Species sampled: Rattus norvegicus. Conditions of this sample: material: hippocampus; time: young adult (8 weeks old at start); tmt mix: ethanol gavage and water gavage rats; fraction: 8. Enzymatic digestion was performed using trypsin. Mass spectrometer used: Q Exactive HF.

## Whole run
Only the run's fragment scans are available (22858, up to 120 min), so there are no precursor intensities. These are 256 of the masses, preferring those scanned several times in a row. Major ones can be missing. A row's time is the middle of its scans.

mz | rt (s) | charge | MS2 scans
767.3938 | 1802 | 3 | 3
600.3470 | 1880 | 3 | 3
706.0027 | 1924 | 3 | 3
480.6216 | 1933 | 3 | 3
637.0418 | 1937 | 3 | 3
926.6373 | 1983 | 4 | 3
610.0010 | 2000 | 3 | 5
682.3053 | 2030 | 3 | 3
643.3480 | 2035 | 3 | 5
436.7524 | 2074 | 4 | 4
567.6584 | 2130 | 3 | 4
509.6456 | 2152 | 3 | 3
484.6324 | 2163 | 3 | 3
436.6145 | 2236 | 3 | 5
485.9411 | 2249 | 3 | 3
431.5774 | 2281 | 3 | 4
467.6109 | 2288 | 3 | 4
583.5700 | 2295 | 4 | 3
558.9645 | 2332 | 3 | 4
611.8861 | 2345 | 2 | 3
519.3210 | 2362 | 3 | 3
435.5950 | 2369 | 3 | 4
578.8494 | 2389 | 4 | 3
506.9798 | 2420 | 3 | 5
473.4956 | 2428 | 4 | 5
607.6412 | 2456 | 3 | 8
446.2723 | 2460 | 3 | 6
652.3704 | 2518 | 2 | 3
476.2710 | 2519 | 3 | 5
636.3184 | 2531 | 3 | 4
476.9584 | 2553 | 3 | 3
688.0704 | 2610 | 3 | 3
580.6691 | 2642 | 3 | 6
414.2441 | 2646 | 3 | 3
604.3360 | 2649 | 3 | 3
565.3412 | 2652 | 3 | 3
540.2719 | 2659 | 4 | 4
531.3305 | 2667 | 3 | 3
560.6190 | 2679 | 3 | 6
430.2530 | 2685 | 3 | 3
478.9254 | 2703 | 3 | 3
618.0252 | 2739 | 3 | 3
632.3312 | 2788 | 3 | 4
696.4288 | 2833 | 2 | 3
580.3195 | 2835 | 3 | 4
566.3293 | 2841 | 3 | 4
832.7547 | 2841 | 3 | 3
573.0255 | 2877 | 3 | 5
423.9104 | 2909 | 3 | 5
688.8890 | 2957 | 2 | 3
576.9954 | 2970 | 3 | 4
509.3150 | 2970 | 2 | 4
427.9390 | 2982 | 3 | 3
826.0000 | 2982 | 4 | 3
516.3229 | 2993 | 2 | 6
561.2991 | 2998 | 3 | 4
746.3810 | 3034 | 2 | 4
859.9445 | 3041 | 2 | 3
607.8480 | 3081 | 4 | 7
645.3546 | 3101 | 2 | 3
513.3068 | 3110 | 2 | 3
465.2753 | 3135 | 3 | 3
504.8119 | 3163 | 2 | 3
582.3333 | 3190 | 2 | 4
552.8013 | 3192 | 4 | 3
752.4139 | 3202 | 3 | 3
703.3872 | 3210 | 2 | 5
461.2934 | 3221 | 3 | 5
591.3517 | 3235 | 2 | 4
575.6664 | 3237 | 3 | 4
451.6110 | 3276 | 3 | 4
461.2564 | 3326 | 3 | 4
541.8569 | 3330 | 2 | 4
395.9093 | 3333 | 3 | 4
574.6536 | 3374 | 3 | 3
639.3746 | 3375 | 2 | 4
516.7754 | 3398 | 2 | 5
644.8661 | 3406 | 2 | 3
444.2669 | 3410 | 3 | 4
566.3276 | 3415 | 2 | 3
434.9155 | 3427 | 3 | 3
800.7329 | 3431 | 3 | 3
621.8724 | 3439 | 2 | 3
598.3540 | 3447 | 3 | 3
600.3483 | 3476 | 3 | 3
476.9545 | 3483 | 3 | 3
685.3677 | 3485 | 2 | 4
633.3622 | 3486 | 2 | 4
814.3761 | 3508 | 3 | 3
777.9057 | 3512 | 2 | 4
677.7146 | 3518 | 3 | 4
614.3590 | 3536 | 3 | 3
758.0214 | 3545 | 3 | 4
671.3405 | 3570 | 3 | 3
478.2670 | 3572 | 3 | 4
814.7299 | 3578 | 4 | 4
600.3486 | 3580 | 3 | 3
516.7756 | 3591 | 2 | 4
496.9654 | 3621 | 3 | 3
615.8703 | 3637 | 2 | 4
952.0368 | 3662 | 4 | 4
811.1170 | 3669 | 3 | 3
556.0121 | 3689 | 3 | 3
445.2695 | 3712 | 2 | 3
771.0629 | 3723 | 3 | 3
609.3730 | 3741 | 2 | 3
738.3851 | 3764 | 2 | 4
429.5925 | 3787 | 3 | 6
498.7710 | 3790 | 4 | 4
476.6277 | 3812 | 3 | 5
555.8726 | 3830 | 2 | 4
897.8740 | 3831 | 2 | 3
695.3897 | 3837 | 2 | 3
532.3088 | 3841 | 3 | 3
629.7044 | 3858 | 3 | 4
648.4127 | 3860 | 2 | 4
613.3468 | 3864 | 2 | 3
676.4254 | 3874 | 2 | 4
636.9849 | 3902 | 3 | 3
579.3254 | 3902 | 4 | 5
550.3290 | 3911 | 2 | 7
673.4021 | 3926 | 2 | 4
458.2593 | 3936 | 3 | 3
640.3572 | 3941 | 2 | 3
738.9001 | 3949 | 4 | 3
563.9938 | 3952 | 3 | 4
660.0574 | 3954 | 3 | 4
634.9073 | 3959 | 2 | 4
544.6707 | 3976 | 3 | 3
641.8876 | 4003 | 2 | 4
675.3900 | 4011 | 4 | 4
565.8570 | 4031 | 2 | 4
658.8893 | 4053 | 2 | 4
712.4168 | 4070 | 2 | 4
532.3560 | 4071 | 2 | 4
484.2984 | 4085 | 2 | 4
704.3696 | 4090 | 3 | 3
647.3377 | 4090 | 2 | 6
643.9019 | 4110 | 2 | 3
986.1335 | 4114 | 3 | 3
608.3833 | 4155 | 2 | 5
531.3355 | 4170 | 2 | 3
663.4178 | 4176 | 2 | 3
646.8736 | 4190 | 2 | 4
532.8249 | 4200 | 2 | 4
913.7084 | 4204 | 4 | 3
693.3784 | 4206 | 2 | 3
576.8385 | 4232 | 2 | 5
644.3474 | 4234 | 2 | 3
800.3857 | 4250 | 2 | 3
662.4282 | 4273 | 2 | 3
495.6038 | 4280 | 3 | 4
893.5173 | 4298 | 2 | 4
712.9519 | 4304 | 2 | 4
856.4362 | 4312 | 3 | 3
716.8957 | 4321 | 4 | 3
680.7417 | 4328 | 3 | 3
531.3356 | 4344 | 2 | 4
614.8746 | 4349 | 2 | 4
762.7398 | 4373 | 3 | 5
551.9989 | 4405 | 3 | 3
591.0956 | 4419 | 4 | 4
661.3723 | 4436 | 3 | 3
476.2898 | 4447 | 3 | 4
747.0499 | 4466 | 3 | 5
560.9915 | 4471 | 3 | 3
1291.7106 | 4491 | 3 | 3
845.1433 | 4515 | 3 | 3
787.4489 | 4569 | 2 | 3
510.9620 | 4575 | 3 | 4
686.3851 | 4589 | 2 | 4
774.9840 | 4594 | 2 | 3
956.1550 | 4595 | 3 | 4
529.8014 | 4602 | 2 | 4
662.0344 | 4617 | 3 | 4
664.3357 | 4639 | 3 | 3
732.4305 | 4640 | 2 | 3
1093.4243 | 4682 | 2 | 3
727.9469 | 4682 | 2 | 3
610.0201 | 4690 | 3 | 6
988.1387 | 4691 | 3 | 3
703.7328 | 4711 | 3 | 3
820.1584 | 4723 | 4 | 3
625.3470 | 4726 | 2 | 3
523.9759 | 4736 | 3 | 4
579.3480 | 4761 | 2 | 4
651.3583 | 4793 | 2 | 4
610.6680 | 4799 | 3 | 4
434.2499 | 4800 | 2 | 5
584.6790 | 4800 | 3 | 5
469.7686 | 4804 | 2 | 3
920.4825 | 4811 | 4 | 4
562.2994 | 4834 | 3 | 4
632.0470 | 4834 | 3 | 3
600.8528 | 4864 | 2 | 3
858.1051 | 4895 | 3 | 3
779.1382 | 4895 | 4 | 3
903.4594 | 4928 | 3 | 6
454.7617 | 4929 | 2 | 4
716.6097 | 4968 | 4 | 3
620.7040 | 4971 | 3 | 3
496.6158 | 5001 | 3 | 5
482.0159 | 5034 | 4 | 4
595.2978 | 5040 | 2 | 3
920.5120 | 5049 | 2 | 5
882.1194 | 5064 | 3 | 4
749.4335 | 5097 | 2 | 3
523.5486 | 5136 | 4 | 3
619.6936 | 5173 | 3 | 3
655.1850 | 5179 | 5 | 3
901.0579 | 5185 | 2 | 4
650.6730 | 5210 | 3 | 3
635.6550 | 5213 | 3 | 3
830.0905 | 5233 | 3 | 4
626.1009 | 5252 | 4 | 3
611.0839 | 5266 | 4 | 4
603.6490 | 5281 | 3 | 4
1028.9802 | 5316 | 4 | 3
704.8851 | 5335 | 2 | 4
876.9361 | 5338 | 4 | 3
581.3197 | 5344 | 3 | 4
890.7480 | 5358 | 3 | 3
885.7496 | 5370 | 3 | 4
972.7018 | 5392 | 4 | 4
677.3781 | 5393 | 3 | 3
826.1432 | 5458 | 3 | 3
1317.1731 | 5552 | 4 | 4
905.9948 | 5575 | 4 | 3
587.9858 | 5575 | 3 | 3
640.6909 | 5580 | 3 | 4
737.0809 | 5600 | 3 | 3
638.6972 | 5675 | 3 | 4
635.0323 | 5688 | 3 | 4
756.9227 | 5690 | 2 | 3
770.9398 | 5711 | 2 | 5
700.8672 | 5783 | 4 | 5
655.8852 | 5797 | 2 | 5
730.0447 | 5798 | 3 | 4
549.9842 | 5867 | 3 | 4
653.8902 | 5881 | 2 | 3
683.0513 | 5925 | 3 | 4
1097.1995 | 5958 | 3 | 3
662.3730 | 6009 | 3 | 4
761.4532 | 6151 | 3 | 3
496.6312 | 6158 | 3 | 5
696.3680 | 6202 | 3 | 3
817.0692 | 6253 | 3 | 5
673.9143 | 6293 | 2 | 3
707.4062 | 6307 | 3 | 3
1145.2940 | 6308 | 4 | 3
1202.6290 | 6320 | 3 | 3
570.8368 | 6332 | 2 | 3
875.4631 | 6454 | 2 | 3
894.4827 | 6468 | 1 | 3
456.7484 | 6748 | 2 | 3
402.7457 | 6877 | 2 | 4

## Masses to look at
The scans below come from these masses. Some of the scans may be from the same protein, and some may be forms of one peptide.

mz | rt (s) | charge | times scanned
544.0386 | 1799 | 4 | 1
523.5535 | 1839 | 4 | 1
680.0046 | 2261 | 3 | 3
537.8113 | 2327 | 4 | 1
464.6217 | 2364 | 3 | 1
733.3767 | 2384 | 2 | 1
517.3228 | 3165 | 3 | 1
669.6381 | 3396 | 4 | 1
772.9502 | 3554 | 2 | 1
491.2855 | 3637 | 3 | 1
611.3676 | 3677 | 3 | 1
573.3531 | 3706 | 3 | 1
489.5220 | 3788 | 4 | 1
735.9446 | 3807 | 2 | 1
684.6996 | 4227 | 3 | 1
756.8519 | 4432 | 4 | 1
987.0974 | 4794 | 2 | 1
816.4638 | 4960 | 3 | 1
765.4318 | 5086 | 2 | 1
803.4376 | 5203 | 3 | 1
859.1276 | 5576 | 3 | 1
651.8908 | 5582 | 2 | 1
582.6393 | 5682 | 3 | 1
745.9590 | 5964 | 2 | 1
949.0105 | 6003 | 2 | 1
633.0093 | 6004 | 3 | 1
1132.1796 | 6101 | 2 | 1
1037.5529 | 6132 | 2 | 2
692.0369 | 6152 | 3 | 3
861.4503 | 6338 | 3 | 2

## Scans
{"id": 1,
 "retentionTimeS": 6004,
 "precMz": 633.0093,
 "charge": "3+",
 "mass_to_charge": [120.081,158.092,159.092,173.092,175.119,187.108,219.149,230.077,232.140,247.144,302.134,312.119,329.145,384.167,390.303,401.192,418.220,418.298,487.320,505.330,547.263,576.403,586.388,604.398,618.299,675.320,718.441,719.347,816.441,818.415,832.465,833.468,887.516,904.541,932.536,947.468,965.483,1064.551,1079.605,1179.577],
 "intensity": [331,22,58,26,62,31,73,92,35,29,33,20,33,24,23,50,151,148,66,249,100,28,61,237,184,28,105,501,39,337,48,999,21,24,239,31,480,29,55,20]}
Assignments: 175.12 = y1, 232.14 = y2, 418.22 = y3, 547.26 = y4, 618.30 = y5, 719.35 = y6, 818.42 = y7, 965.48 = y8, 1064.55 = y9, 1179.58 = y10, 418.30 = b1, 505.33 = b2, 604.40 = b3, 718.44 = b4, 833.47 = b5, 932.54 = b6, 1079.61 = b7, 158.09 = y1-NH3, 401.19 = y3-NH3, 947.47 = y8-H2O, 487.32 = b2-H2O, 586.39 = b3-H2O, 816.44 = b5-NH3, 390.30 = a1, 576.40 = a3, 904.54 = a6, 173.09 = int(TA), 187.11 = int(SV), 219.15 = int(VF-CO), 230.08 = int(ND), 247.14 = int(VF), 302.13 = int(TAE), 329.15 = int(VND), 120.08 = imm. F, 159.09 = imm. W
Likeliest peptide: [TMTpro]-LSVNDVFVTAEWGR
Confidence in the match: 99%
From: Peroxiredoxin-5 (Prdx5, A0A0G2JSS8)

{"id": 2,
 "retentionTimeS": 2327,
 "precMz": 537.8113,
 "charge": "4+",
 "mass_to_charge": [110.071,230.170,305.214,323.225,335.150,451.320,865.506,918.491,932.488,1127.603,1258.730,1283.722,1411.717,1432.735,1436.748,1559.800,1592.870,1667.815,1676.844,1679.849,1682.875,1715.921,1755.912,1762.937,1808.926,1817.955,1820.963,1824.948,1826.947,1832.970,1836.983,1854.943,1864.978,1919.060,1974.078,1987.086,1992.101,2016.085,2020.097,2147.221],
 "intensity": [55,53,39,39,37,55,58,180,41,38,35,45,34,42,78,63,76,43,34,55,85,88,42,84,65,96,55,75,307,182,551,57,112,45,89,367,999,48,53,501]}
Assignments: 451.32 = y1, 865.51 = y4, 1411.72 = y9, 1283.72 = b6, 305.21 = intact tag
Likeliest peptide: [TMTpro]-K[TMTpro]ASSWN[Deamidated]REEK[TMTpro]
Confidence in the match: 45%
Close rivals: anything else (confidence 55%)
From: Neuronal-specific septin-3 (Septin3, Q9WU34), if the peptide is right

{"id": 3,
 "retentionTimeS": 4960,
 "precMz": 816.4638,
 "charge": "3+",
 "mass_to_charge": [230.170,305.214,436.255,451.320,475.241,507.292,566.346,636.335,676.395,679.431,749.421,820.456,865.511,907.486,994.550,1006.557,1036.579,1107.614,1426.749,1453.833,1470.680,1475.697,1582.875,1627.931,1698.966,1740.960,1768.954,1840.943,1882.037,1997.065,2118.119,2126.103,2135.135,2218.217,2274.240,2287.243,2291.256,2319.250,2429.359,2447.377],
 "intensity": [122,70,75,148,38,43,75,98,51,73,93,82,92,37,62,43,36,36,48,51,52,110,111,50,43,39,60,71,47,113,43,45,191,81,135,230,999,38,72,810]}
Assignments: 451.32 = y1, 566.35 = y2, 679.43 = y3, 865.51 = y4, 994.55 = y5, 1627.93 = y8, 1698.97 = y9, 436.26 = b1, 507.29 = b2, 636.34 = b3, 749.42 = b4, 820.46 = b5, 907.49 = b6, 1453.83 = b8, 1582.88 = b9, 1768.95 = b10, 1882.04 = b11, 1997.07 = b12, 1740.96 = a10, 2447.38 = parent, 676.40 = int(NK[TMTpro]E), 305.21 = intact tag
Likeliest peptide: [TMTpro]-MAELASNK[TMTpro]EWLDK[TMTpro]
Confidence in the match: 99%
From: Spectrin beta chain (Sptbn1, A6JQC5)

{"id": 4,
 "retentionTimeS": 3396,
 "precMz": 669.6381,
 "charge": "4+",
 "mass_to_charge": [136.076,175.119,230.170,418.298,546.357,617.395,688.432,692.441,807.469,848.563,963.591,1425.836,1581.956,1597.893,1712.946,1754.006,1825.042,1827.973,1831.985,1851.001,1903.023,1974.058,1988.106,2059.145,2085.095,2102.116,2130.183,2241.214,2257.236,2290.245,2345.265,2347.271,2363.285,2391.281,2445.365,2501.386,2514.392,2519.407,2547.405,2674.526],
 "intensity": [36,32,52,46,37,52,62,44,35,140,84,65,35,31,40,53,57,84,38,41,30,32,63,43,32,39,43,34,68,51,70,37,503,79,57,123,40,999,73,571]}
Assignments: 175.12 = y1, 848.56 = y4, 963.59 = y5, 1581.96 = y8, 1754.01 = y10, 1825.04 = y11, 1988.11 = y12, 2059.15 = y13, 2130.18 = y14, 418.30 = b1, 546.36 = b2, 617.40 = b3, 688.43 = b4, 1712.95 = b11, 1827.97 = b12, 2241.21 = y15-NH3, 136.08 = imm. Y
Likeliest peptide: [TMTpro]-LQAAYAGDK[TMTpro]ADDIQK[TMTpro]R
Confidence in the match: 99%
From: Spectrin beta chain (Sptbn1, A6JQC5)

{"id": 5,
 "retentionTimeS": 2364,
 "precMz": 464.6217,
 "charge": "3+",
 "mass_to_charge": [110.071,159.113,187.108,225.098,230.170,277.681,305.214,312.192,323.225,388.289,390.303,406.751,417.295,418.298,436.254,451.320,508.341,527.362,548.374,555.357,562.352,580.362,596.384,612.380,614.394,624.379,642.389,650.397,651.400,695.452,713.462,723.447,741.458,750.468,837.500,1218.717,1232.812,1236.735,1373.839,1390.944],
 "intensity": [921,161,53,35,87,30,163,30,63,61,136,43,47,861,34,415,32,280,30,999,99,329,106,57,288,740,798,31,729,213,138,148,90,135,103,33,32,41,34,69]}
Assignments: 451.32 = y1, 580.36 = y2, 651.40 = y3, 750.47 = y4, 837.50 = y5, 418.30 = b1, 555.36 = b2, 642.39 = b3, 741.46 = b4, 406.75 = b5(2+), 562.35 = y2-H2O, 624.38 = b3-H2O, 723.45 = b4-H2O, 390.30 = a1, 527.36 = a2, 614.39 = a3, 713.46 = a4, 159.11 = int(SV-CO), 187.11 = int(SV), 225.10 = int(HS), 110.07 = imm. H, 305.21 = intact tag
Likeliest peptide: [TMTpro]-LHSVAEK[TMTpro]
Confidence in the match: 99%
From: Rap guanine nucleotide exchange factor like 1 (Rapgefl1, A0A8J8XFA0)

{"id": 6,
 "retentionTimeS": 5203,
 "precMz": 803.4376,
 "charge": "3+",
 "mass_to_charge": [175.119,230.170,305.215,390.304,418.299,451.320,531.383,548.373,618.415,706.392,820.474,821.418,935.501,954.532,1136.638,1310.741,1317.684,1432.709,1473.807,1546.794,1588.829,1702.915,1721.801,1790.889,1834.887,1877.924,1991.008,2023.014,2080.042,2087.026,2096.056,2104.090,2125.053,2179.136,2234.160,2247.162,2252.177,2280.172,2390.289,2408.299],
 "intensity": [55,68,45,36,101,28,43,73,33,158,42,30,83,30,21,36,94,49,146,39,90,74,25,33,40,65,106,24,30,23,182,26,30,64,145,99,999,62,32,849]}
Assignments: 175.12 = y1, 706.39 = y6, 821.42 = y7, 1310.74 = y9, 1473.81 = y10, 1588.83 = y11, 1790.89 = y13, 1877.92 = y14, 1991.01 = y15, 418.30 = b1, 531.38 = b2, 618.42 = b3, 820.47 = b5, 935.50 = b6, 1702.92 = b10, 390.30 = a1, 2408.30 = parent, 305.22 = intact tag
Likeliest peptide: [TMTpro]-ILSSDDYGK[TMTpro]DLTSVMR
Confidence in the match: 99%
From: Spectrin beta chain (Sptbn1, A6JQC5)

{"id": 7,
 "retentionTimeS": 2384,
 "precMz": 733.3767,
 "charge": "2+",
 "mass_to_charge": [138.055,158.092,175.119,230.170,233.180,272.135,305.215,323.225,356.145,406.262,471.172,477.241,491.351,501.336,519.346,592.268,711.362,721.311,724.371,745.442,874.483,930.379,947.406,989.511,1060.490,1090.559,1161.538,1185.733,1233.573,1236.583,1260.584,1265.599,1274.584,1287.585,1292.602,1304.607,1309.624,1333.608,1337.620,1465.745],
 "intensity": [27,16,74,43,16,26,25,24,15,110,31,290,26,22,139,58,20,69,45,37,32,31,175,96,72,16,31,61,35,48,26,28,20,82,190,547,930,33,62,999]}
Assignments: 175.12 = y1, 477.24 = y4, 592.27 = y5, 721.31 = y6, 947.41 = y8, 1060.49 = y9, 406.26 = b1, 519.35 = b2, 745.44 = b4, 874.48 = b5, 989.51 = b6, 1090.56 = b7, 158.09 = y1-NH3, 272.14 = y2-NH3, 930.38 = y8-NH3, 501.34 = b2-H2O, 491.35 = a2, 724.37 = parent-H2O(2+), 1465.75 = parent, 356.15 = int(PEE), 471.17 = int(PEED), 305.22 = intact tag
Likeliest peptide: [TMTpro]-TLPEEDTSNR
Confidence in the match: 99%
From: F-box only protein 6 (Fbxo6, Q923V4)

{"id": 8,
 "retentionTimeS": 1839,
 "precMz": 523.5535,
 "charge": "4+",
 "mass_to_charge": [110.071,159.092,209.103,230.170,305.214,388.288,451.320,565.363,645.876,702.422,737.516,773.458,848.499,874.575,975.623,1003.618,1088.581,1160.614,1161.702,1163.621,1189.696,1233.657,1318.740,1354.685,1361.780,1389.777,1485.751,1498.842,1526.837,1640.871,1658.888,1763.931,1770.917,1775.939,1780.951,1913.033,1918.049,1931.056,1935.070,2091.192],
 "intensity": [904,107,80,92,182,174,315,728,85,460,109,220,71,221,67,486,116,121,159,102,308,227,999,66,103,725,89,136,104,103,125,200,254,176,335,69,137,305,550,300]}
Assignments: 451.32 = y1, 565.36 = y2, 702.42 = y3, 773.46 = y4, 1088.58 = y6, 1354.69 = y8, 737.52 = b1, 874.58 = b2, 1003.62 = b3, 1189.70 = b4, 1318.74 = b5, 1389.78 = b6, 1526.84 = b7, 1640.87 = b8, 975.62 = a3, 1161.70 = a4, 1361.78 = a6, 1498.84 = a7, 2091.19 = parent, 209.10 = int(AH), 110.07 = imm. H, 159.09 = imm. W, 305.21 = intact tag
Likeliest peptide: [TMTpro]-K[TMTpro]HEWEAHNK[TMTpro]
Confidence in the match: 99%
From: Spectrin beta chain (Sptbn1, A6JQC5)

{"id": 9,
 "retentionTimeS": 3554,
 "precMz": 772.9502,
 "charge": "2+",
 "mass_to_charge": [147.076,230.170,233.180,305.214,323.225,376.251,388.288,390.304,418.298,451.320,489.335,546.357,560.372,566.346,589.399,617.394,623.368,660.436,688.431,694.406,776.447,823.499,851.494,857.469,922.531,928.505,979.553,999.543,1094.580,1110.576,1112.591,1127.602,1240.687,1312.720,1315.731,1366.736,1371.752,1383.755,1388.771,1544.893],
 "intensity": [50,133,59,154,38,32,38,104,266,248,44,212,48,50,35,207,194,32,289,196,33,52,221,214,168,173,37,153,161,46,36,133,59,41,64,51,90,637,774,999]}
Relative to scan 4, this peptide measures about 1130.64 Da lighter. Recurring here: that scan's b1, b2, b3 and b4. Moved by the same mass: that scan's y8 to 451.32 (y1 here), y10 to 623.37 (y3 here), y11 to 694.41 (y4 here), y12 to 857.47 (y5 here), y13 to 928.51 (y6 here).
Assignments: 451.32 = y1, 566.35 = y2, 623.37 = y3, 694.41 = y4, 857.47 = y5, 928.51 = y6, 999.54 = y7, 1127.60 = y8, 418.30 = b1, 546.36 = b2, 617.39 = b3, 688.43 = b4, 851.49 = b5, 922.53 = b6, 979.55 = b7, 1094.58 = b8, 1110.58 = y8-NH3, 390.30 = a1, 589.40 = a3, 660.44 = a4, 823.50 = a5, 1544.89 = parent, 305.21 = intact tag
Likeliest peptide: [TMTpro]-LQAAYAGDK[TMTpro]
Confidence in the match: 99%
From: Spectrin beta chain (Sptbn1, A6JQC5)

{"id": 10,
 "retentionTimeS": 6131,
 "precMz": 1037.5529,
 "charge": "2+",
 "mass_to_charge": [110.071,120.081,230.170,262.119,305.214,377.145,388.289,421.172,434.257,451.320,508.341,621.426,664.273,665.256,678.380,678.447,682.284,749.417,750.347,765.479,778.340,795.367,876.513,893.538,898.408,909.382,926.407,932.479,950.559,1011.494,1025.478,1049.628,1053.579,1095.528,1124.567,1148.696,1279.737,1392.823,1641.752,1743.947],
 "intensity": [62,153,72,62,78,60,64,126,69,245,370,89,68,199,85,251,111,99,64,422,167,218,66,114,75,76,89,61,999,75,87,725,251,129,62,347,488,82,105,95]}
Assignments: 451.32 = y1, 508.34 = y2, 621.43 = y3, 678.45 = y4, 765.48 = y5, 893.54 = y6, 950.56 = y7, 1049.63 = y8, 1148.70 = y9, 1279.74 = y10, 1392.82 = y11, 421.17 = b4, 682.28 = b6, 795.37 = b7, 926.41 = b8, 1025.48 = b9, 876.51 = y6-NH3, 664.27 = b6-H2O, 665.26 = b6-NH3, 778.34 = b7-NH3, 909.38 = b8-NH3, 898.41 = a8, 262.12 = int(FN), 377.15 = int(DFN), 120.08 = imm. F, 305.21 = intact tag
Likeliest peptide: TGFDFNIMVVGQSGLGK[TMTpro]
Confidence in the match: 99%
From: Neuronal-specific septin-3 (Septin3, Q9WU34)

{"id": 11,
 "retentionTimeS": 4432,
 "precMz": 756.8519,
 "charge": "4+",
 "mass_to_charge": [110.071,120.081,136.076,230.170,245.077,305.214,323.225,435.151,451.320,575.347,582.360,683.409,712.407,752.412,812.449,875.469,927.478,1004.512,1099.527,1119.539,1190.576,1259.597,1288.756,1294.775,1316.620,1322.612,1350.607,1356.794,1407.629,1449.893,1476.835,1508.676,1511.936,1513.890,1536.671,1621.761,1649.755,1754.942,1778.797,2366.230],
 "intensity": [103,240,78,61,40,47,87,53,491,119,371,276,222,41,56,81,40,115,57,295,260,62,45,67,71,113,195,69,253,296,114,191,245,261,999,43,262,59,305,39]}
Assignments: 451.32 = y1, 582.36 = y2, 683.41 = y3, 812.45 = y4, 927.48 = y5, 1099.53 = y7, 575.35 = b4, 712.41 = b5, 875.47 = b6, 1004.51 = b7, 1119.54 = b8, 1190.58 = b9, 1350.61 = b10, 1407.63 = b11, 1536.67 = b12, 1649.76 = b13, 1778.80 = b14, 1322.61 = a10, 1508.68 = a12, 1621.76 = a13, 245.08 = int(ED), 435.15 = int(FGDD), 110.07 = imm. H, 120.08 = imm. F, 136.08 = imm. Y, 305.21 = intact tag
Likeliest peptide: [TMTpro]-GGGVHYEDAC[Carbamidomethyl]GELEFGDDETMK[TMTpro]
Confidence in the match: 99%
From: Sodium/calcium exchanger 2 (Slc8a2, P48768)

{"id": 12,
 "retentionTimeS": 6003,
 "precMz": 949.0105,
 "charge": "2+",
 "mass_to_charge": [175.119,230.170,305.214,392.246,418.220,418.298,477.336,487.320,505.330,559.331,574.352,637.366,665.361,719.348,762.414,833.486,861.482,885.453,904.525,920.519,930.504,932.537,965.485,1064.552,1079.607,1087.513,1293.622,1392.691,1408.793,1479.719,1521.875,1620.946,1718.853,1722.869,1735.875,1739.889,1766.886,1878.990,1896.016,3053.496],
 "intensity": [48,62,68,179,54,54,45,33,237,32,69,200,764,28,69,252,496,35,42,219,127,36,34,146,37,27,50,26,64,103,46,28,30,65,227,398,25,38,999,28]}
Same neutral mass as scan 1, in a different charge state and at about the same time. The peaks in common include that scan's b2, b6, b7, y1, y3, y6, y8 and y9.
Assignments: 175.12 = y1, 418.22 = y3, 719.35 = y6, 965.49 = y8, 1064.55 = y9, 1293.62 = y11, 1392.69 = y12, 1479.72 = y13, 418.30 = b1, 505.33 = b2, 932.54 = b6, 1079.61 = b7, 487.32 = b2-H2O, 477.34 = a2, 305.21 = intact tag
Likeliest peptide: [TMTpro]-LSVNDVFVTAEWGR
Confidence in the match: 99%
From: Peroxiredoxin-5 (Prdx5, A0A0G2JSS8)

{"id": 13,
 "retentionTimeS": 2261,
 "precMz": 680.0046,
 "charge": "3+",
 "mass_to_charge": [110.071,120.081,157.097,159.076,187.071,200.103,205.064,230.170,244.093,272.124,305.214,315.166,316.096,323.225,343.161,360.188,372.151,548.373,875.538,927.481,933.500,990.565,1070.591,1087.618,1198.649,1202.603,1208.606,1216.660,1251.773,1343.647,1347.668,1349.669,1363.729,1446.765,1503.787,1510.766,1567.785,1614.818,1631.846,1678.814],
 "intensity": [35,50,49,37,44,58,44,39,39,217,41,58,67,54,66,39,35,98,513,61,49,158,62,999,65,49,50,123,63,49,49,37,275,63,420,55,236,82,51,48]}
Assignments: 548.37 = y2, 875.54 = y6, 990.57 = y7, 1087.62 = y8, 1216.66 = y9, 1363.73 = y10, 1510.77 = y11, 1567.79 = y12, 157.10 = b2, 272.12 = b3, 343.16 = b4, 1070.59 = y8-NH3, 1198.65 = y9-H2O, 1446.77 = y11-CH4SO, 1503.79 = y12-CH4SO, 1631.85 = y13-CH4SO, 1678.81 = y13-NH3, 315.17 = a4, 159.08 = int(DA-CO), 187.07 = int(DA), 200.10 = int(AQ), 205.06 = int(GM[Oxidation]), 244.09 = int(GDA), 372.15 = int(GDAQ), 120.08 = imm. F, 305.21 = intact tag
Likeliest peptide: VGDAQGM[Oxidation]FEPDGGGRPK[TMTpro]
Confidence in the match: 99%
From: Sodium/calcium exchanger 2 (Slc8a2, P48768)

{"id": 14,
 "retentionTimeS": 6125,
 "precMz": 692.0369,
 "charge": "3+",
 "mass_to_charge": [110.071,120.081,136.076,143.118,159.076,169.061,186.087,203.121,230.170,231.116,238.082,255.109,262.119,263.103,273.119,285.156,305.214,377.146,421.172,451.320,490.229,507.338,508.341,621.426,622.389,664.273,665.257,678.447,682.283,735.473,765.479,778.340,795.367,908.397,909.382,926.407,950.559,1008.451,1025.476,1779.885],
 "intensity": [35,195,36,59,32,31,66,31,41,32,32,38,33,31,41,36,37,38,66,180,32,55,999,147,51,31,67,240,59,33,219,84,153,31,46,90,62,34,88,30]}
The same neutral mass as scan 10, at another charge and at about the same time. Shared peaks include that scan's b8, b9, y1, y2, y3, y4, y5 and y7.
Assignments: 451.32 = y1, 508.34 = y2, 621.43 = y3, 678.45 = y4, 765.48 = y5, 950.56 = y7, 159.08 = b2, 421.17 = b4, 682.28 = b6, 795.37 = b7, 926.41 = b8, 1025.48 = b9, 664.27 = b6-H2O, 665.26 = b6-NH3, 778.34 = b7-NH3, 908.40 = b8-H2O, 909.38 = b8-NH3, 1008.45 = b9-NH3, 186.09 = int(GQ), 203.12 = int(MV-CO), 231.12 = int(MV), 255.11 = int(GQS-H2O), 262.12 = int(FN), 263.10 = int(FD), 273.12 = int(GQS), 285.16 = int(VGQ), 377.15 = int(DFN), 490.23 = int(DFNI), 120.08 = imm. F, 305.21 = intact tag
Likeliest peptide: TGFDFNIMVVGQSGLGK[TMTpro]
Confidence in the match: 99%
From: Neuronal-specific septin-3 (Septin3, Q9WU34)

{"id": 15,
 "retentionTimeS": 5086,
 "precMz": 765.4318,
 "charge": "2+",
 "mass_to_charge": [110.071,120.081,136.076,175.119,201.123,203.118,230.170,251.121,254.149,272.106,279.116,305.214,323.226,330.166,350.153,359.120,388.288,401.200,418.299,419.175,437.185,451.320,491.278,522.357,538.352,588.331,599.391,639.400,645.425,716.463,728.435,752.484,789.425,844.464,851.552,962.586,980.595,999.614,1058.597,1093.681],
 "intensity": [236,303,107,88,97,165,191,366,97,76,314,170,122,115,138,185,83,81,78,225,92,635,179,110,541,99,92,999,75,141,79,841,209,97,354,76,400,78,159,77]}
Assignments: 451.32 = y1, 538.35 = y2, 639.40 = y3, 752.48 = y4, 851.55 = y5, 980.60 = y6, 1093.68 = y7, 279.12 = b2, 350.15 = b3, 437.19 = b4, 962.59 = y6-H2O, 419.18 = b4-H2O, 251.12 = a2, 201.12 = int(SI), 330.17 = int(SIE), 401.20 = int(ASIE), 120.08 = imm. F, 305.21 = intact tag
Likeliest peptide: FMASIEVITSK[TMTpro]
Confidence in the match: 99%
From: Sodium/calcium exchanger 2 (Slc8a2, P48768)

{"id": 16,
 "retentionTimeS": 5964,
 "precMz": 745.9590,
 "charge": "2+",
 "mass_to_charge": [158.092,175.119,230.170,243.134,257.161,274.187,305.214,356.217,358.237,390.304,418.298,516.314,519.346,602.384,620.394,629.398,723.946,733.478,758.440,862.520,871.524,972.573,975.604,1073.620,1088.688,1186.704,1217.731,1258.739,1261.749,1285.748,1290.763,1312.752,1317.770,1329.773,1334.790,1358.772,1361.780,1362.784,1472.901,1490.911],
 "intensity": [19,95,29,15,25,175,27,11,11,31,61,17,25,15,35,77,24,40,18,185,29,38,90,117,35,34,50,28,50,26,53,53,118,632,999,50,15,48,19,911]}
Assignments: 175.12 = y1, 274.19 = y2, 516.31 = y4, 629.40 = y5, 758.44 = y6, 871.52 = y7, 972.57 = y8, 1073.62 = y9, 418.30 = b1, 519.35 = b2, 620.39 = b3, 733.48 = b4, 862.52 = b5, 975.60 = b6, 1088.69 = b7, 1217.73 = b8, 158.09 = y1-NH3, 257.16 = y2-NH3, 602.38 = b3-H2O, 390.30 = a1, 1490.91 = parent, 356.22 = int(LEL), 305.21 = intact tag
Likeliest peptide: [TMTpro]-LTTLELLEVR
Confidence in the match: 99%
From: Spectrin beta chain (Sptbn1, A6JQC5)

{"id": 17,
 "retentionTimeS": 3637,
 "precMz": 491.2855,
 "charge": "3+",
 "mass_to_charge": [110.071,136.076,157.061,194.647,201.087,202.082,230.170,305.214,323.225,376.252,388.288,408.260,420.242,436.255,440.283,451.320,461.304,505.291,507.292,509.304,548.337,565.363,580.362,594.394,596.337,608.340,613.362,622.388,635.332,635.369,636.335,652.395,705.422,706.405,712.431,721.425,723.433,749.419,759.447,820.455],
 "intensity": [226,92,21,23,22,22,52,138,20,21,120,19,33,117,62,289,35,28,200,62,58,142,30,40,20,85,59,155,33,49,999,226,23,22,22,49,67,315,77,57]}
Compared with scan 3, this peptide measures about 975.53 Da lighter. The peaks in common include that scan's b1, b2, b3, b4, b5 and y1. Moved by the same mass: scan 3's y8 to 652.40 (y3 here), y9 to 723.43 (y4 here).
Assignments: 451.32 = y1, 565.36 = y2, 652.40 = y3, 723.43 = y4, 436.26 = b1, 507.29 = b2, 636.34 = b3, 749.42 = b4, 820.46 = b5, 548.34 = y2-NH3, 635.37 = y3-NH3, 705.42 = y4-H2O, 706.41 = y4-NH3, 408.26 = a1, 608.34 = a3, 721.43 = a4, 201.09 = int(AE), 202.08 = int(SN), 305.21 = intact tag
Likeliest peptide: [TMTpro]-MAELASNK[TMTpro]
Confidence in the match: 99%
From: Spectrin beta chain (Sptbn1, A6JQC5)

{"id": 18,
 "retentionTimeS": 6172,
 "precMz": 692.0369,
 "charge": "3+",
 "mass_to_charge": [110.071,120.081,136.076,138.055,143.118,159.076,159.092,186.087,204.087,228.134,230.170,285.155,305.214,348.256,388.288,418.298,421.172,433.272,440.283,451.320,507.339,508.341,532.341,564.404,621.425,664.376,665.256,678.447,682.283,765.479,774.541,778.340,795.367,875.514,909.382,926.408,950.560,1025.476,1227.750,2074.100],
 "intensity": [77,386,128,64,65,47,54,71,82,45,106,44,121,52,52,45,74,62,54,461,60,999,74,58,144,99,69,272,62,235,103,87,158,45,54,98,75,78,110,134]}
The same precursor as scan 14. The peaks in common include that scan's b8, b9, y1, y2, y3, y4, y5 and y7.
Assignments: 451.32 = y1, 508.34 = y2, 621.43 = y3, 678.45 = y4, 765.48 = y5, 950.56 = y7, 159.08 = b2, 421.17 = b4, 682.28 = b6, 795.37 = b7, 926.41 = b8, 1025.48 = b9, 665.26 = b6-NH3, 778.34 = b7-NH3, 909.38 = b8-NH3, 2074.10 = parent, 186.09 = int(GQ), 228.13 = int(NI), 285.16 = int(VGQ), 120.08 = imm. F, 305.21 = intact tag
Likeliest peptide: TGFDFNIMVVGQSGLGK[TMTpro]
Confidence in the match: 99%
From: Neuronal-specific septin-3 (Septin3, Q9WU34)

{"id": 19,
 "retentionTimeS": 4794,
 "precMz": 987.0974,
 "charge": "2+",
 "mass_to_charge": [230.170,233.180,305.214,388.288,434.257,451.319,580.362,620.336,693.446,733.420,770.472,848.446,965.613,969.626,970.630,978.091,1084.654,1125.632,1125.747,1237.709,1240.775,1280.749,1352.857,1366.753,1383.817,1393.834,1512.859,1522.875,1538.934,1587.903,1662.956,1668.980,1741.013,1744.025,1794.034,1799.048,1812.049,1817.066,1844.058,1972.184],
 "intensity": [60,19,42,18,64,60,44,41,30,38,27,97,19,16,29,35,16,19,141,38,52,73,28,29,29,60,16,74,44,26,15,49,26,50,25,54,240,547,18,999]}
Assignments: 451.32 = y1, 580.36 = y2, 693.45 = y3, 1125.75 = y4, 1240.78 = y5, 770.47 = y7(2+), 434.26 = b1, 620.34 = b2, 733.42 = b3, 848.45 = b4, 1280.75 = b5, 1393.83 = b6, 1522.88 = b7, 978.09 = parent-H2O(2+), 305.21 = intact tag
Likeliest peptide: [TMTpro]-EWLDK[TMTpro]IEK[TMTpro]
Confidence in the match: 99%
From: Spectrin beta chain (Sptbn1, A6JQC5)

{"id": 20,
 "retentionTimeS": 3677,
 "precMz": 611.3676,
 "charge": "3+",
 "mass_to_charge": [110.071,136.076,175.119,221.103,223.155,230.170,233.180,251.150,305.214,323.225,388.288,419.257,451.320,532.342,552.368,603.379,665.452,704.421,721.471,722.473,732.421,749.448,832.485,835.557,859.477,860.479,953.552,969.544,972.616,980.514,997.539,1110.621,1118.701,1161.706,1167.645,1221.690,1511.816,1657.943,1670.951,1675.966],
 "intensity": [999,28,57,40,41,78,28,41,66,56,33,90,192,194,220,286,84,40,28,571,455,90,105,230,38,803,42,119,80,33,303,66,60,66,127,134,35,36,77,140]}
Assignments: 451.32 = y1, 552.37 = y2, 665.45 = y3, 722.47 = y4, 835.56 = y5, 972.62 = y6, 419.26 = b1, 532.34 = b2, 603.38 = b3, 732.42 = b4, 860.48 = b5, 997.54 = b6, 1110.62 = b7, 1167.65 = b8, 980.51 = b6-NH3, 704.42 = a4, 832.49 = a5, 969.54 = a6, 223.16 = int(HL-CO), 251.15 = int(HL), 110.07 = imm. H, 305.21 = intact tag
Likeliest peptide: [TMTpro]-NLAEQHLGLTK[TMTpro]
Confidence in the match: 99%
From: Spectrin beta chain (Sptbn1, A6JQC5)

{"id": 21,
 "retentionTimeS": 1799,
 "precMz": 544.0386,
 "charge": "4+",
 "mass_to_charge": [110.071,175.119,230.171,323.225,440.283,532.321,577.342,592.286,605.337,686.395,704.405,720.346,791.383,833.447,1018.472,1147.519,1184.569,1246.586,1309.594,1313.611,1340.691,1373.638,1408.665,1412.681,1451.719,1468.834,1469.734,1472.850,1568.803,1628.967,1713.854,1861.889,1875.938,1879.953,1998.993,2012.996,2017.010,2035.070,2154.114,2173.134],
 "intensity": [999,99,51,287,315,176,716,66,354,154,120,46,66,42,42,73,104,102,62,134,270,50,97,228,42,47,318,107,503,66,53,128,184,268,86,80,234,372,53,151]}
Assignments: none made
Likeliest peptide: not identified

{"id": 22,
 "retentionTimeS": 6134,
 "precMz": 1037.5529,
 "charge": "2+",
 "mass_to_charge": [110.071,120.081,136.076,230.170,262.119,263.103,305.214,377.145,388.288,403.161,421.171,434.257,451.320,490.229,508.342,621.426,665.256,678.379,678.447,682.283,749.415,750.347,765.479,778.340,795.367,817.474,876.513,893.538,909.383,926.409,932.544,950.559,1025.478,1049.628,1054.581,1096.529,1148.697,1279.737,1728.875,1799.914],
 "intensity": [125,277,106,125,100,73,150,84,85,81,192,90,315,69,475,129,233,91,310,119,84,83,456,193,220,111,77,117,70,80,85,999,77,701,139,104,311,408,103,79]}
The same precursor as scan 10 and at about the same time. Shared peaks include that scan's y3, y4, y5, y6, y7, y8, y9 and y10.
Assignments: 451.32 = y1, 508.34 = y2, 621.43 = y3, 678.45 = y4, 765.48 = y5, 893.54 = y6, 950.56 = y7, 1049.63 = y8, 1148.70 = y9, 1279.74 = y10, 421.17 = b4, 682.28 = b6, 795.37 = b7, 926.41 = b8, 1025.48 = b9, 876.51 = y6-NH3, 932.54 = y7-H2O, 403.16 = b4-H2O, 665.26 = b6-NH3, 778.34 = b7-NH3, 909.38 = b8-NH3, 262.12 = int(FN), 263.10 = int(FD), 377.15 = int(DFN), 490.23 = int(DFNI), 120.08 = imm. F, 305.21 = intact tag
Likeliest peptide: TGFDFNIMVVGQSGLGK[TMTpro]
Confidence in the match: 99%
From: Neuronal-specific septin-3 (Septin3, Q9WU34)

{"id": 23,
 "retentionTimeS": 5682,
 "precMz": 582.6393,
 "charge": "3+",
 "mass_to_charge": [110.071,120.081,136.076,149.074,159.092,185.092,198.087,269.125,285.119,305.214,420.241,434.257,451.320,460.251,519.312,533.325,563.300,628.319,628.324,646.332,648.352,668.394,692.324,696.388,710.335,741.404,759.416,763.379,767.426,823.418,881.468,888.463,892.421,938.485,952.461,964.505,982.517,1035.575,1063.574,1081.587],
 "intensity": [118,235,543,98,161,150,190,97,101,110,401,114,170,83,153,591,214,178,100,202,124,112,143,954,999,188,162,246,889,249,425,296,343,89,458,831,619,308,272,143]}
Assignments: none made
Likeliest peptide: unknown

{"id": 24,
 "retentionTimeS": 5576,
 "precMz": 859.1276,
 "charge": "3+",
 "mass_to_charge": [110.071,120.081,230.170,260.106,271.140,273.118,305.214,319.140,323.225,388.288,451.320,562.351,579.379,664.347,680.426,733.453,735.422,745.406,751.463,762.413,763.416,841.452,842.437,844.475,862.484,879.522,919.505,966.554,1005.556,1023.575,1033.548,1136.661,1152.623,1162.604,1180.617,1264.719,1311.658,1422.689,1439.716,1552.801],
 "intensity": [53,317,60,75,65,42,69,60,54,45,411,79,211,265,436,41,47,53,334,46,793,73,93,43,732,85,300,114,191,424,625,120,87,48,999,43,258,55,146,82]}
Assignments: 451.32 = y1, 579.38 = y2, 680.43 = y3, 751.46 = y4, 879.52 = y5, 966.55 = y6, 1023.58 = y7, 1136.66 = y8, 1264.72 = y9, 664.35 = b3, 763.42 = b4, 862.48 = b5, 919.51 = b6, 1033.55 = b7, 1180.62 = b8, 1311.66 = b9, 1439.72 = b10, 1552.80 = b11, 562.35 = y2-NH3, 733.45 = y4-H2O, 1005.56 = y7-H2O, 745.41 = b4-H2O, 844.48 = b5-H2O, 1162.60 = b8-H2O, 1422.69 = b10-NH3, 735.42 = a4, 1152.62 = a8, 260.11 = int(MQ), 271.14 = int(VGN), 273.12 = int(GSQ), 319.14 = int(GNF), 120.08 = imm. F, 305.21 = intact tag
Likeliest peptide: [TMTpro]-TEEVVGNFMQIGSQATQK[TMTpro]
Confidence in the match: 99%
From: Kynurenine formamidase (Afmid, M0RC77)

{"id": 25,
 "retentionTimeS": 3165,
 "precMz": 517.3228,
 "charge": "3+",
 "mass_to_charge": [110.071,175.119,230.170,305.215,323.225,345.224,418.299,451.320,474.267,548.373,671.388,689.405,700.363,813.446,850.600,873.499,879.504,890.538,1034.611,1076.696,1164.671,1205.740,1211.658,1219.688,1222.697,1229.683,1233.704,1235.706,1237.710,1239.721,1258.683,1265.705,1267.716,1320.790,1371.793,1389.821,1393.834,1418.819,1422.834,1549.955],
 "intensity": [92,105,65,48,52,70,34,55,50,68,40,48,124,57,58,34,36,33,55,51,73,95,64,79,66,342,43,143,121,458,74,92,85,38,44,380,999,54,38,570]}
Assignments: 175.12 = y1, 345.22 = y3, 474.27 = y4, 700.36 = y6, 813.45 = y7, 850.60 = b2, 1076.70 = b4, 1205.74 = b5, 1549.96 = parent, 305.22 = intact tag
Likeliest peptide: [TMTpro]-K[TMTpro]LPEELGR
Confidence in the match: 90%
From: Spectrin beta chain (Sptbn1, A6JQC5)

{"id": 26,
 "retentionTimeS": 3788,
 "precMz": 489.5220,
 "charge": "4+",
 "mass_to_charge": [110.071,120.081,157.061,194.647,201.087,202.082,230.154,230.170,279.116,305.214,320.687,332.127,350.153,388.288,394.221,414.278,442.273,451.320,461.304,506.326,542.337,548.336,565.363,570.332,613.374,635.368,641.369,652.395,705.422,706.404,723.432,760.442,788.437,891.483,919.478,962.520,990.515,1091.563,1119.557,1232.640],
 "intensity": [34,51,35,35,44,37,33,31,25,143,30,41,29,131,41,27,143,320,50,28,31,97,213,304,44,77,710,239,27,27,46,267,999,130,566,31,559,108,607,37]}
Relative to scan 17, the neutral mass is about 483.22 Da heavier. The peaks in common include that scan's y1, y2, y3 and y4. Moved by the same mass: that scan's b1 to 919.48 (b5 here), b2 to 990.52 (b6 here), b3 to 1119.56 (b7 here), b4 to 1232.64 (b8 here).
Assignments: 451.32 = y1, 565.36 = y2, 652.40 = y3, 723.43 = y4, 442.27 = b1, 570.33 = b2, 641.37 = b3, 788.44 = b4, 919.48 = b5, 990.52 = b6, 1119.56 = b7, 1232.64 = b8, 548.34 = y2-NH3, 635.37 = y3-NH3, 705.42 = y4-H2O, 706.40 = y4-NH3, 414.28 = a1, 542.34 = a2, 613.37 = a3, 760.44 = a4, 891.48 = a5, 962.52 = a6, 1091.56 = a7, 201.09 = int(AE), 202.08 = int(SN), 279.12 = int(FM), 332.13 = int(MAE), 350.15 = int(AFM), 110.07 = imm. H, 120.08 = imm. F, 305.21 = intact tag
Likeliest peptide: [TMTpro]-HQAFMAELASNK[TMTpro]
Confidence in the match: 99%
From: Spectrin beta chain (Sptbn1, A6JQC5)

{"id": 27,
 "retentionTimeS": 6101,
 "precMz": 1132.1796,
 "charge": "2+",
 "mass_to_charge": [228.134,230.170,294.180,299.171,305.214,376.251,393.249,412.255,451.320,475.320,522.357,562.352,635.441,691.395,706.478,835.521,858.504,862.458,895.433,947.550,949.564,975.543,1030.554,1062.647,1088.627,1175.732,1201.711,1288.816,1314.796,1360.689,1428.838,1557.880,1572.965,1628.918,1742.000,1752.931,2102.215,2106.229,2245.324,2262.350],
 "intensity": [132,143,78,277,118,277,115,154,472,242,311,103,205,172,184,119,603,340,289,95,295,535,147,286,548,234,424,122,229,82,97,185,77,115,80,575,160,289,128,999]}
Assignments: 451.32 = y1, 522.36 = y2, 635.44 = y3, 706.48 = y4, 835.52 = y5, 949.56 = y6, 1062.65 = y7, 1175.73 = y8, 1288.82 = y9, 1572.97 = y12, 376.25 = b1, 475.32 = b2, 562.35 = b3, 691.40 = b4, 862.46 = b6, 975.54 = b7, 1088.63 = b8, 1201.71 = b9, 1314.80 = b10, 1428.84 = b11, 1557.88 = b12, 1628.92 = b13, 1742.00 = b14, 947.55 = a7, 228.13 = int(NL), 305.21 = intact tag
Likeliest peptide: [TMTpro]-AVSEGNLLLLNEALAK[TMTpro]
Confidence in the match: 99%
From: PCI domain-containing protein 2 (Pcid2, A0ABK0LYJ9)

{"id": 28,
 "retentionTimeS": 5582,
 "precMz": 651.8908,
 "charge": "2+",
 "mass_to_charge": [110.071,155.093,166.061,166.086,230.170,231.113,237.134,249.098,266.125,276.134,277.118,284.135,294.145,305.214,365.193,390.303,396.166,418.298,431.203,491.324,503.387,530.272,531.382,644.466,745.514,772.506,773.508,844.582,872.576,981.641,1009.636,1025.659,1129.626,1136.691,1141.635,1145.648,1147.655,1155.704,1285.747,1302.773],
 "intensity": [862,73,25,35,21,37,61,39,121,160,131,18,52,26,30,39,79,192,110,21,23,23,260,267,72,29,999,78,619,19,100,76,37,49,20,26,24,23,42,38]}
Assignments: 166.09 = y1, 294.15 = y2, 431.20 = y3, 530.27 = y4, 418.30 = b1, 531.38 = b2, 644.47 = b3, 773.51 = b4, 872.58 = b5, 1009.64 = b6, 276.13 = y2-H2O, 277.12 = y2-NH3, 390.30 = a1, 503.39 = a2, 745.51 = a4, 844.58 = a5, 981.64 = a6, 1302.77 = parent, 237.13 = int(VH), 266.13 = int(HQ), 365.19 = int(VHQ), 110.07 = imm. H, 305.21 = intact tag
Likeliest peptide: [TMTpro]-LILEVHQF
Confidence in the match: 99%
From: Spectrin beta chain (Sptbn1, A6JQC5)

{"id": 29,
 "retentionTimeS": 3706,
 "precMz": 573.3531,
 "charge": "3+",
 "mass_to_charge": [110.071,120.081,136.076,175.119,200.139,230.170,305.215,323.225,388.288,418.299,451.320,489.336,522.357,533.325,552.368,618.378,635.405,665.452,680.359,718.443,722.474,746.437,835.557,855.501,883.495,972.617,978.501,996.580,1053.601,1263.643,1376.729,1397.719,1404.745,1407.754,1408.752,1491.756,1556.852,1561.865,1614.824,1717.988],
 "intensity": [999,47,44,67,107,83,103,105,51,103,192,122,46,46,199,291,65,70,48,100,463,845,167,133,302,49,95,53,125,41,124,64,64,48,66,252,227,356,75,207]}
Compared with scan 20, this peptide measures about 114.04 Da lighter. The peaks in common include that scan's y1, y2, y3, y4, y5 and y6. Moved by the same mass: that scan's b2 to 418.30 (b1 here), b3 to 489.34 (b2 here), b4 to 618.38 (b3 here), b5 to 746.44 (b4 here), b6 to 883.50 (b5 here).
Assignments: 451.32 = y1, 552.37 = y2, 665.45 = y3, 722.47 = y4, 835.56 = y5, 972.62 = y6, 418.30 = b1, 489.34 = b2, 618.38 = b3, 746.44 = b4, 883.50 = b5, 996.58 = b6, 1053.60 = b7, 718.44 = a4, 855.50 = a5, 110.07 = imm. H, 305.22 = intact tag
Likeliest peptide: [TMTpro]-LAEQHLGLTK[TMTpro]
Confidence in the match: 99%
From: Spectrin beta chain (Sptbn1, A6JQC5)

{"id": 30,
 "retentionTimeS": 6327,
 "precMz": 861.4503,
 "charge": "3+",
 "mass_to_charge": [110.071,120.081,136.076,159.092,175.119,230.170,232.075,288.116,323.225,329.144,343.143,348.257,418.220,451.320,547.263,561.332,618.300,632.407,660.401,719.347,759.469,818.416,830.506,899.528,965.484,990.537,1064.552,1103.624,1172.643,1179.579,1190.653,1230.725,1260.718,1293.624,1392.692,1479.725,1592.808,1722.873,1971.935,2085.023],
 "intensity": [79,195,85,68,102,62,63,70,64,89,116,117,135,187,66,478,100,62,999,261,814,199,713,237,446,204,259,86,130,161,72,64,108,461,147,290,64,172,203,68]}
Against scan 12, the neutral mass is about 685.32 Da heavier. Recurring here: that scan's y1, y3, y6, y8, y9, y11, y12 and y13. Moved by the same mass: that scan's b1 to 1103.62 (b8 here), b2 to 1190.65 (b9 here).
Assignments: 175.12 = y1, 418.22 = y3, 547.26 = y4, 618.30 = y5, 719.35 = y6, 818.42 = y7, 965.48 = y8, 1064.55 = y9, 1179.58 = y10, 1293.62 = y11, 1392.69 = y12, 1479.73 = y13, 1592.81 = y14, 561.33 = b3, 660.40 = b4, 759.47 = b5, 830.51 = b6, 990.54 = b7, 1103.62 = b8, 1190.65 = b9, 1172.64 = b9-H2O, 632.41 = a4, 232.08 = int(AC[Carbamidomethyl]), 329.14 = int(VND), 120.08 = imm. F, 159.09 = imm. W
Likeliest peptide: [TMTpro]-GAQVVAC[Carbamidomethyl]LSVNDVFVTAEWGR
Confidence in the match: 99%
From: Peroxiredoxin-5 (Prdx5, A0A0G2JSS8)

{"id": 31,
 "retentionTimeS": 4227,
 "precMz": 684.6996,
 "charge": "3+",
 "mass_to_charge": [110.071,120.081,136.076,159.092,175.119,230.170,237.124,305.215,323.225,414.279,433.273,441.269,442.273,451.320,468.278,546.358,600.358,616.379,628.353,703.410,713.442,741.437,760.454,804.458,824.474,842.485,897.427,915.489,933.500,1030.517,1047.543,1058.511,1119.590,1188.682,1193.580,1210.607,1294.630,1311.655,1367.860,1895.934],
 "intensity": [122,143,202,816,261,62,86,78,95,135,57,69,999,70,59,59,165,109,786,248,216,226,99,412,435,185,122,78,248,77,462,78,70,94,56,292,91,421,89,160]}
Assignments: 175.12 = y1, 616.38 = y5, 703.41 = y6, 804.46 = y7, 933.50 = y8, 1047.54 = y9, 1210.61 = y10, 1311.66 = y11, 442.27 = b1, 628.35 = b2, 741.44 = b3, 842.49 = b4, 1119.59 = b6, 915.49 = y8-H2O, 1030.52 = y9-NH3, 1193.58 = y10-NH3, 1294.63 = y11-NH3, 824.47 = b4-H2O, 414.28 = a1, 600.36 = a2, 713.44 = a3, 110.07 = imm. H, 136.08 = imm. Y, 159.09 = imm. W, 305.22 = intact tag
Likeliest peptide: [TMTpro]-HWITYNETSSQLLR
Confidence in the match: 99%
From: Protein THEM6 (Them6, Q5XIE1)

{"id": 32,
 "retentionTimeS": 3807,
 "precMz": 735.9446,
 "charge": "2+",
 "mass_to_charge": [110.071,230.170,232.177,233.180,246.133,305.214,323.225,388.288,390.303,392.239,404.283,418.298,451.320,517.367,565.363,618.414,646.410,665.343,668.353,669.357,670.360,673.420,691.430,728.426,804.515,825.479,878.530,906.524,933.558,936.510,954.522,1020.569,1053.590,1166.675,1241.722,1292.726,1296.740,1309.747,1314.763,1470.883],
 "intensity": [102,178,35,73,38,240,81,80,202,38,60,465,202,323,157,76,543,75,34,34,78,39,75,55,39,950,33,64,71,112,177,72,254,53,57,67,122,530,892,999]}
Assignments: 451.32 = y1, 565.36 = y2, 728.43 = y3, 825.48 = y4, 954.52 = y5, 1053.59 = y6, 418.30 = b1, 517.37 = b2, 646.41 = b3, 906.52 = b5, 1020.57 = b6, 936.51 = y5-H2O, 390.30 = a1, 618.41 = a3, 878.53 = a5, 1470.88 = parent, 305.21 = intact tag
Likeliest peptide: [TMTpro]-IVEPYNK[TMTpro]
Confidence in the match: 99%
From: Conserved oligomeric Golgi complex subunit 5 (Cog5, A0A8I6G993)

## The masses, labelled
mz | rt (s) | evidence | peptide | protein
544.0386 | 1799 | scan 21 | unknown | -
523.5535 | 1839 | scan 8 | [TMTpro]-K[TMTpro]HEWEAHNK[TMTpro] | Sptbn1
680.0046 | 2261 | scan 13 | VGDAQGM[Oxidation]FEPDGGGRPK[TMTpro] | Slc8a2
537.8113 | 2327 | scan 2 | [TMTpro]-K[TMTpro]ASSWN[Deamidated]REEK[TMTpro] (only a guess) | Septin3, if the peptide is right
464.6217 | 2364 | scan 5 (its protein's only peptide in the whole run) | [TMTpro]-LHSVAEK[TMTpro] | Rapgefl1 (rests on one peptide)
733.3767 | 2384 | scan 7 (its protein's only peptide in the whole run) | [TMTpro]-TLPEEDTSNR | Fbxo6 (rests on one peptide)
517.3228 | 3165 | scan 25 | [TMTpro]-K[TMTpro]LPEELGR | Sptbn1
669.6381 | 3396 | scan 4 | [TMTpro]-LQAAYAGDK[TMTpro]ADDIQK[TMTpro]R | Sptbn1
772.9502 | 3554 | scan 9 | [TMTpro]-LQAAYAGDK[TMTpro] | Sptbn1
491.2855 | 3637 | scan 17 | [TMTpro]-MAELASNK[TMTpro] | Sptbn1
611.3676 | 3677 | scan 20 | [TMTpro]-NLAEQHLGLTK[TMTpro] | Sptbn1
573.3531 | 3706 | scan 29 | [TMTpro]-LAEQHLGLTK[TMTpro] | Sptbn1
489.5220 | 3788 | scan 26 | [TMTpro]-HQAFMAELASNK[TMTpro] | Sptbn1
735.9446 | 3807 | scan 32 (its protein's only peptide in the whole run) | [TMTpro]-IVEPYNK[TMTpro] | Cog5 (rests on one peptide)
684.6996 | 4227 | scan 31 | [TMTpro]-HWITYNETSSQLLR | Them6
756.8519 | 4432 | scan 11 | [TMTpro]-GGGVHYEDAC[Carbamidomethyl]GELEFGDDETMK[TMTpro] | Slc8a2
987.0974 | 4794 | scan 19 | [TMTpro]-EWLDK[TMTpro]IEK[TMTpro] | Sptbn1
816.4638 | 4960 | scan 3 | [TMTpro]-MAELASNK[TMTpro]EWLDK[TMTpro] | Sptbn1
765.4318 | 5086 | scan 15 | FMASIEVITSK[TMTpro] | Slc8a2
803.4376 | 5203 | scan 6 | [TMTpro]-ILSSDDYGK[TMTpro]DLTSVMR | Sptbn1
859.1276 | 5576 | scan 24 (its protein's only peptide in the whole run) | [TMTpro]-TEEVVGNFMQIGSQATQK[TMTpro] | Afmid (rests on one peptide)
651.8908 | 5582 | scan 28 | [TMTpro]-LILEVHQF | Sptbn1
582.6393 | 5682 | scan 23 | unknown | -
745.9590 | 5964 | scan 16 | [TMTpro]-LTTLELLEVR | Sptbn1
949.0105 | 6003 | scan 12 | [TMTpro]-LSVNDVFVTAEWGR | Prdx5
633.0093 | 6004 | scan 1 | [TMTpro]-LSVNDVFVTAEWGR | Prdx5
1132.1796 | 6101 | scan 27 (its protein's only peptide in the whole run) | [TMTpro]-AVSEGNLLLLNEALAK[TMTpro] | Pcid2 (rests on one peptide)
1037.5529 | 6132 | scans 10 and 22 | TGFDFNIMVVGQSGLGK[TMTpro] | Septin3
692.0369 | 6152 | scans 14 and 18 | TGFDFNIMVVGQSGLGK[TMTpro] | Septin3
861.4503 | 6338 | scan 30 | [TMTpro]-GAQVVAC[Carbamidomethyl]LSVNDVFVTAEWGR | Prdx5

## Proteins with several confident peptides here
- Scans 1, 12 and 30: 2 peptides of Peroxiredoxin-5 (Prdx5, A0A0G2JSS8). These scans cover residues 134-154 of its 229 residues.
- Scans 3, 4, 6, 8, 9, 16, 17, 19, 20, 25, 26, 28 and 29: 13 peptides of Spectrin beta chain (Sptbn1, A6JQC5). These scans cover residues 239-249, 660-675, 1316-1335, 1827-1834, 1870-1885, 2015-2022, 2079-2088 and 2206-2214 of its 2363 residues.
- Scans 11, 13 and 15: 3 peptides of Sodium/calcium exchanger 2 (Slc8a2, P48768). These scans cover residues 93-103, 487-503 and 568-589 of its 921 residues.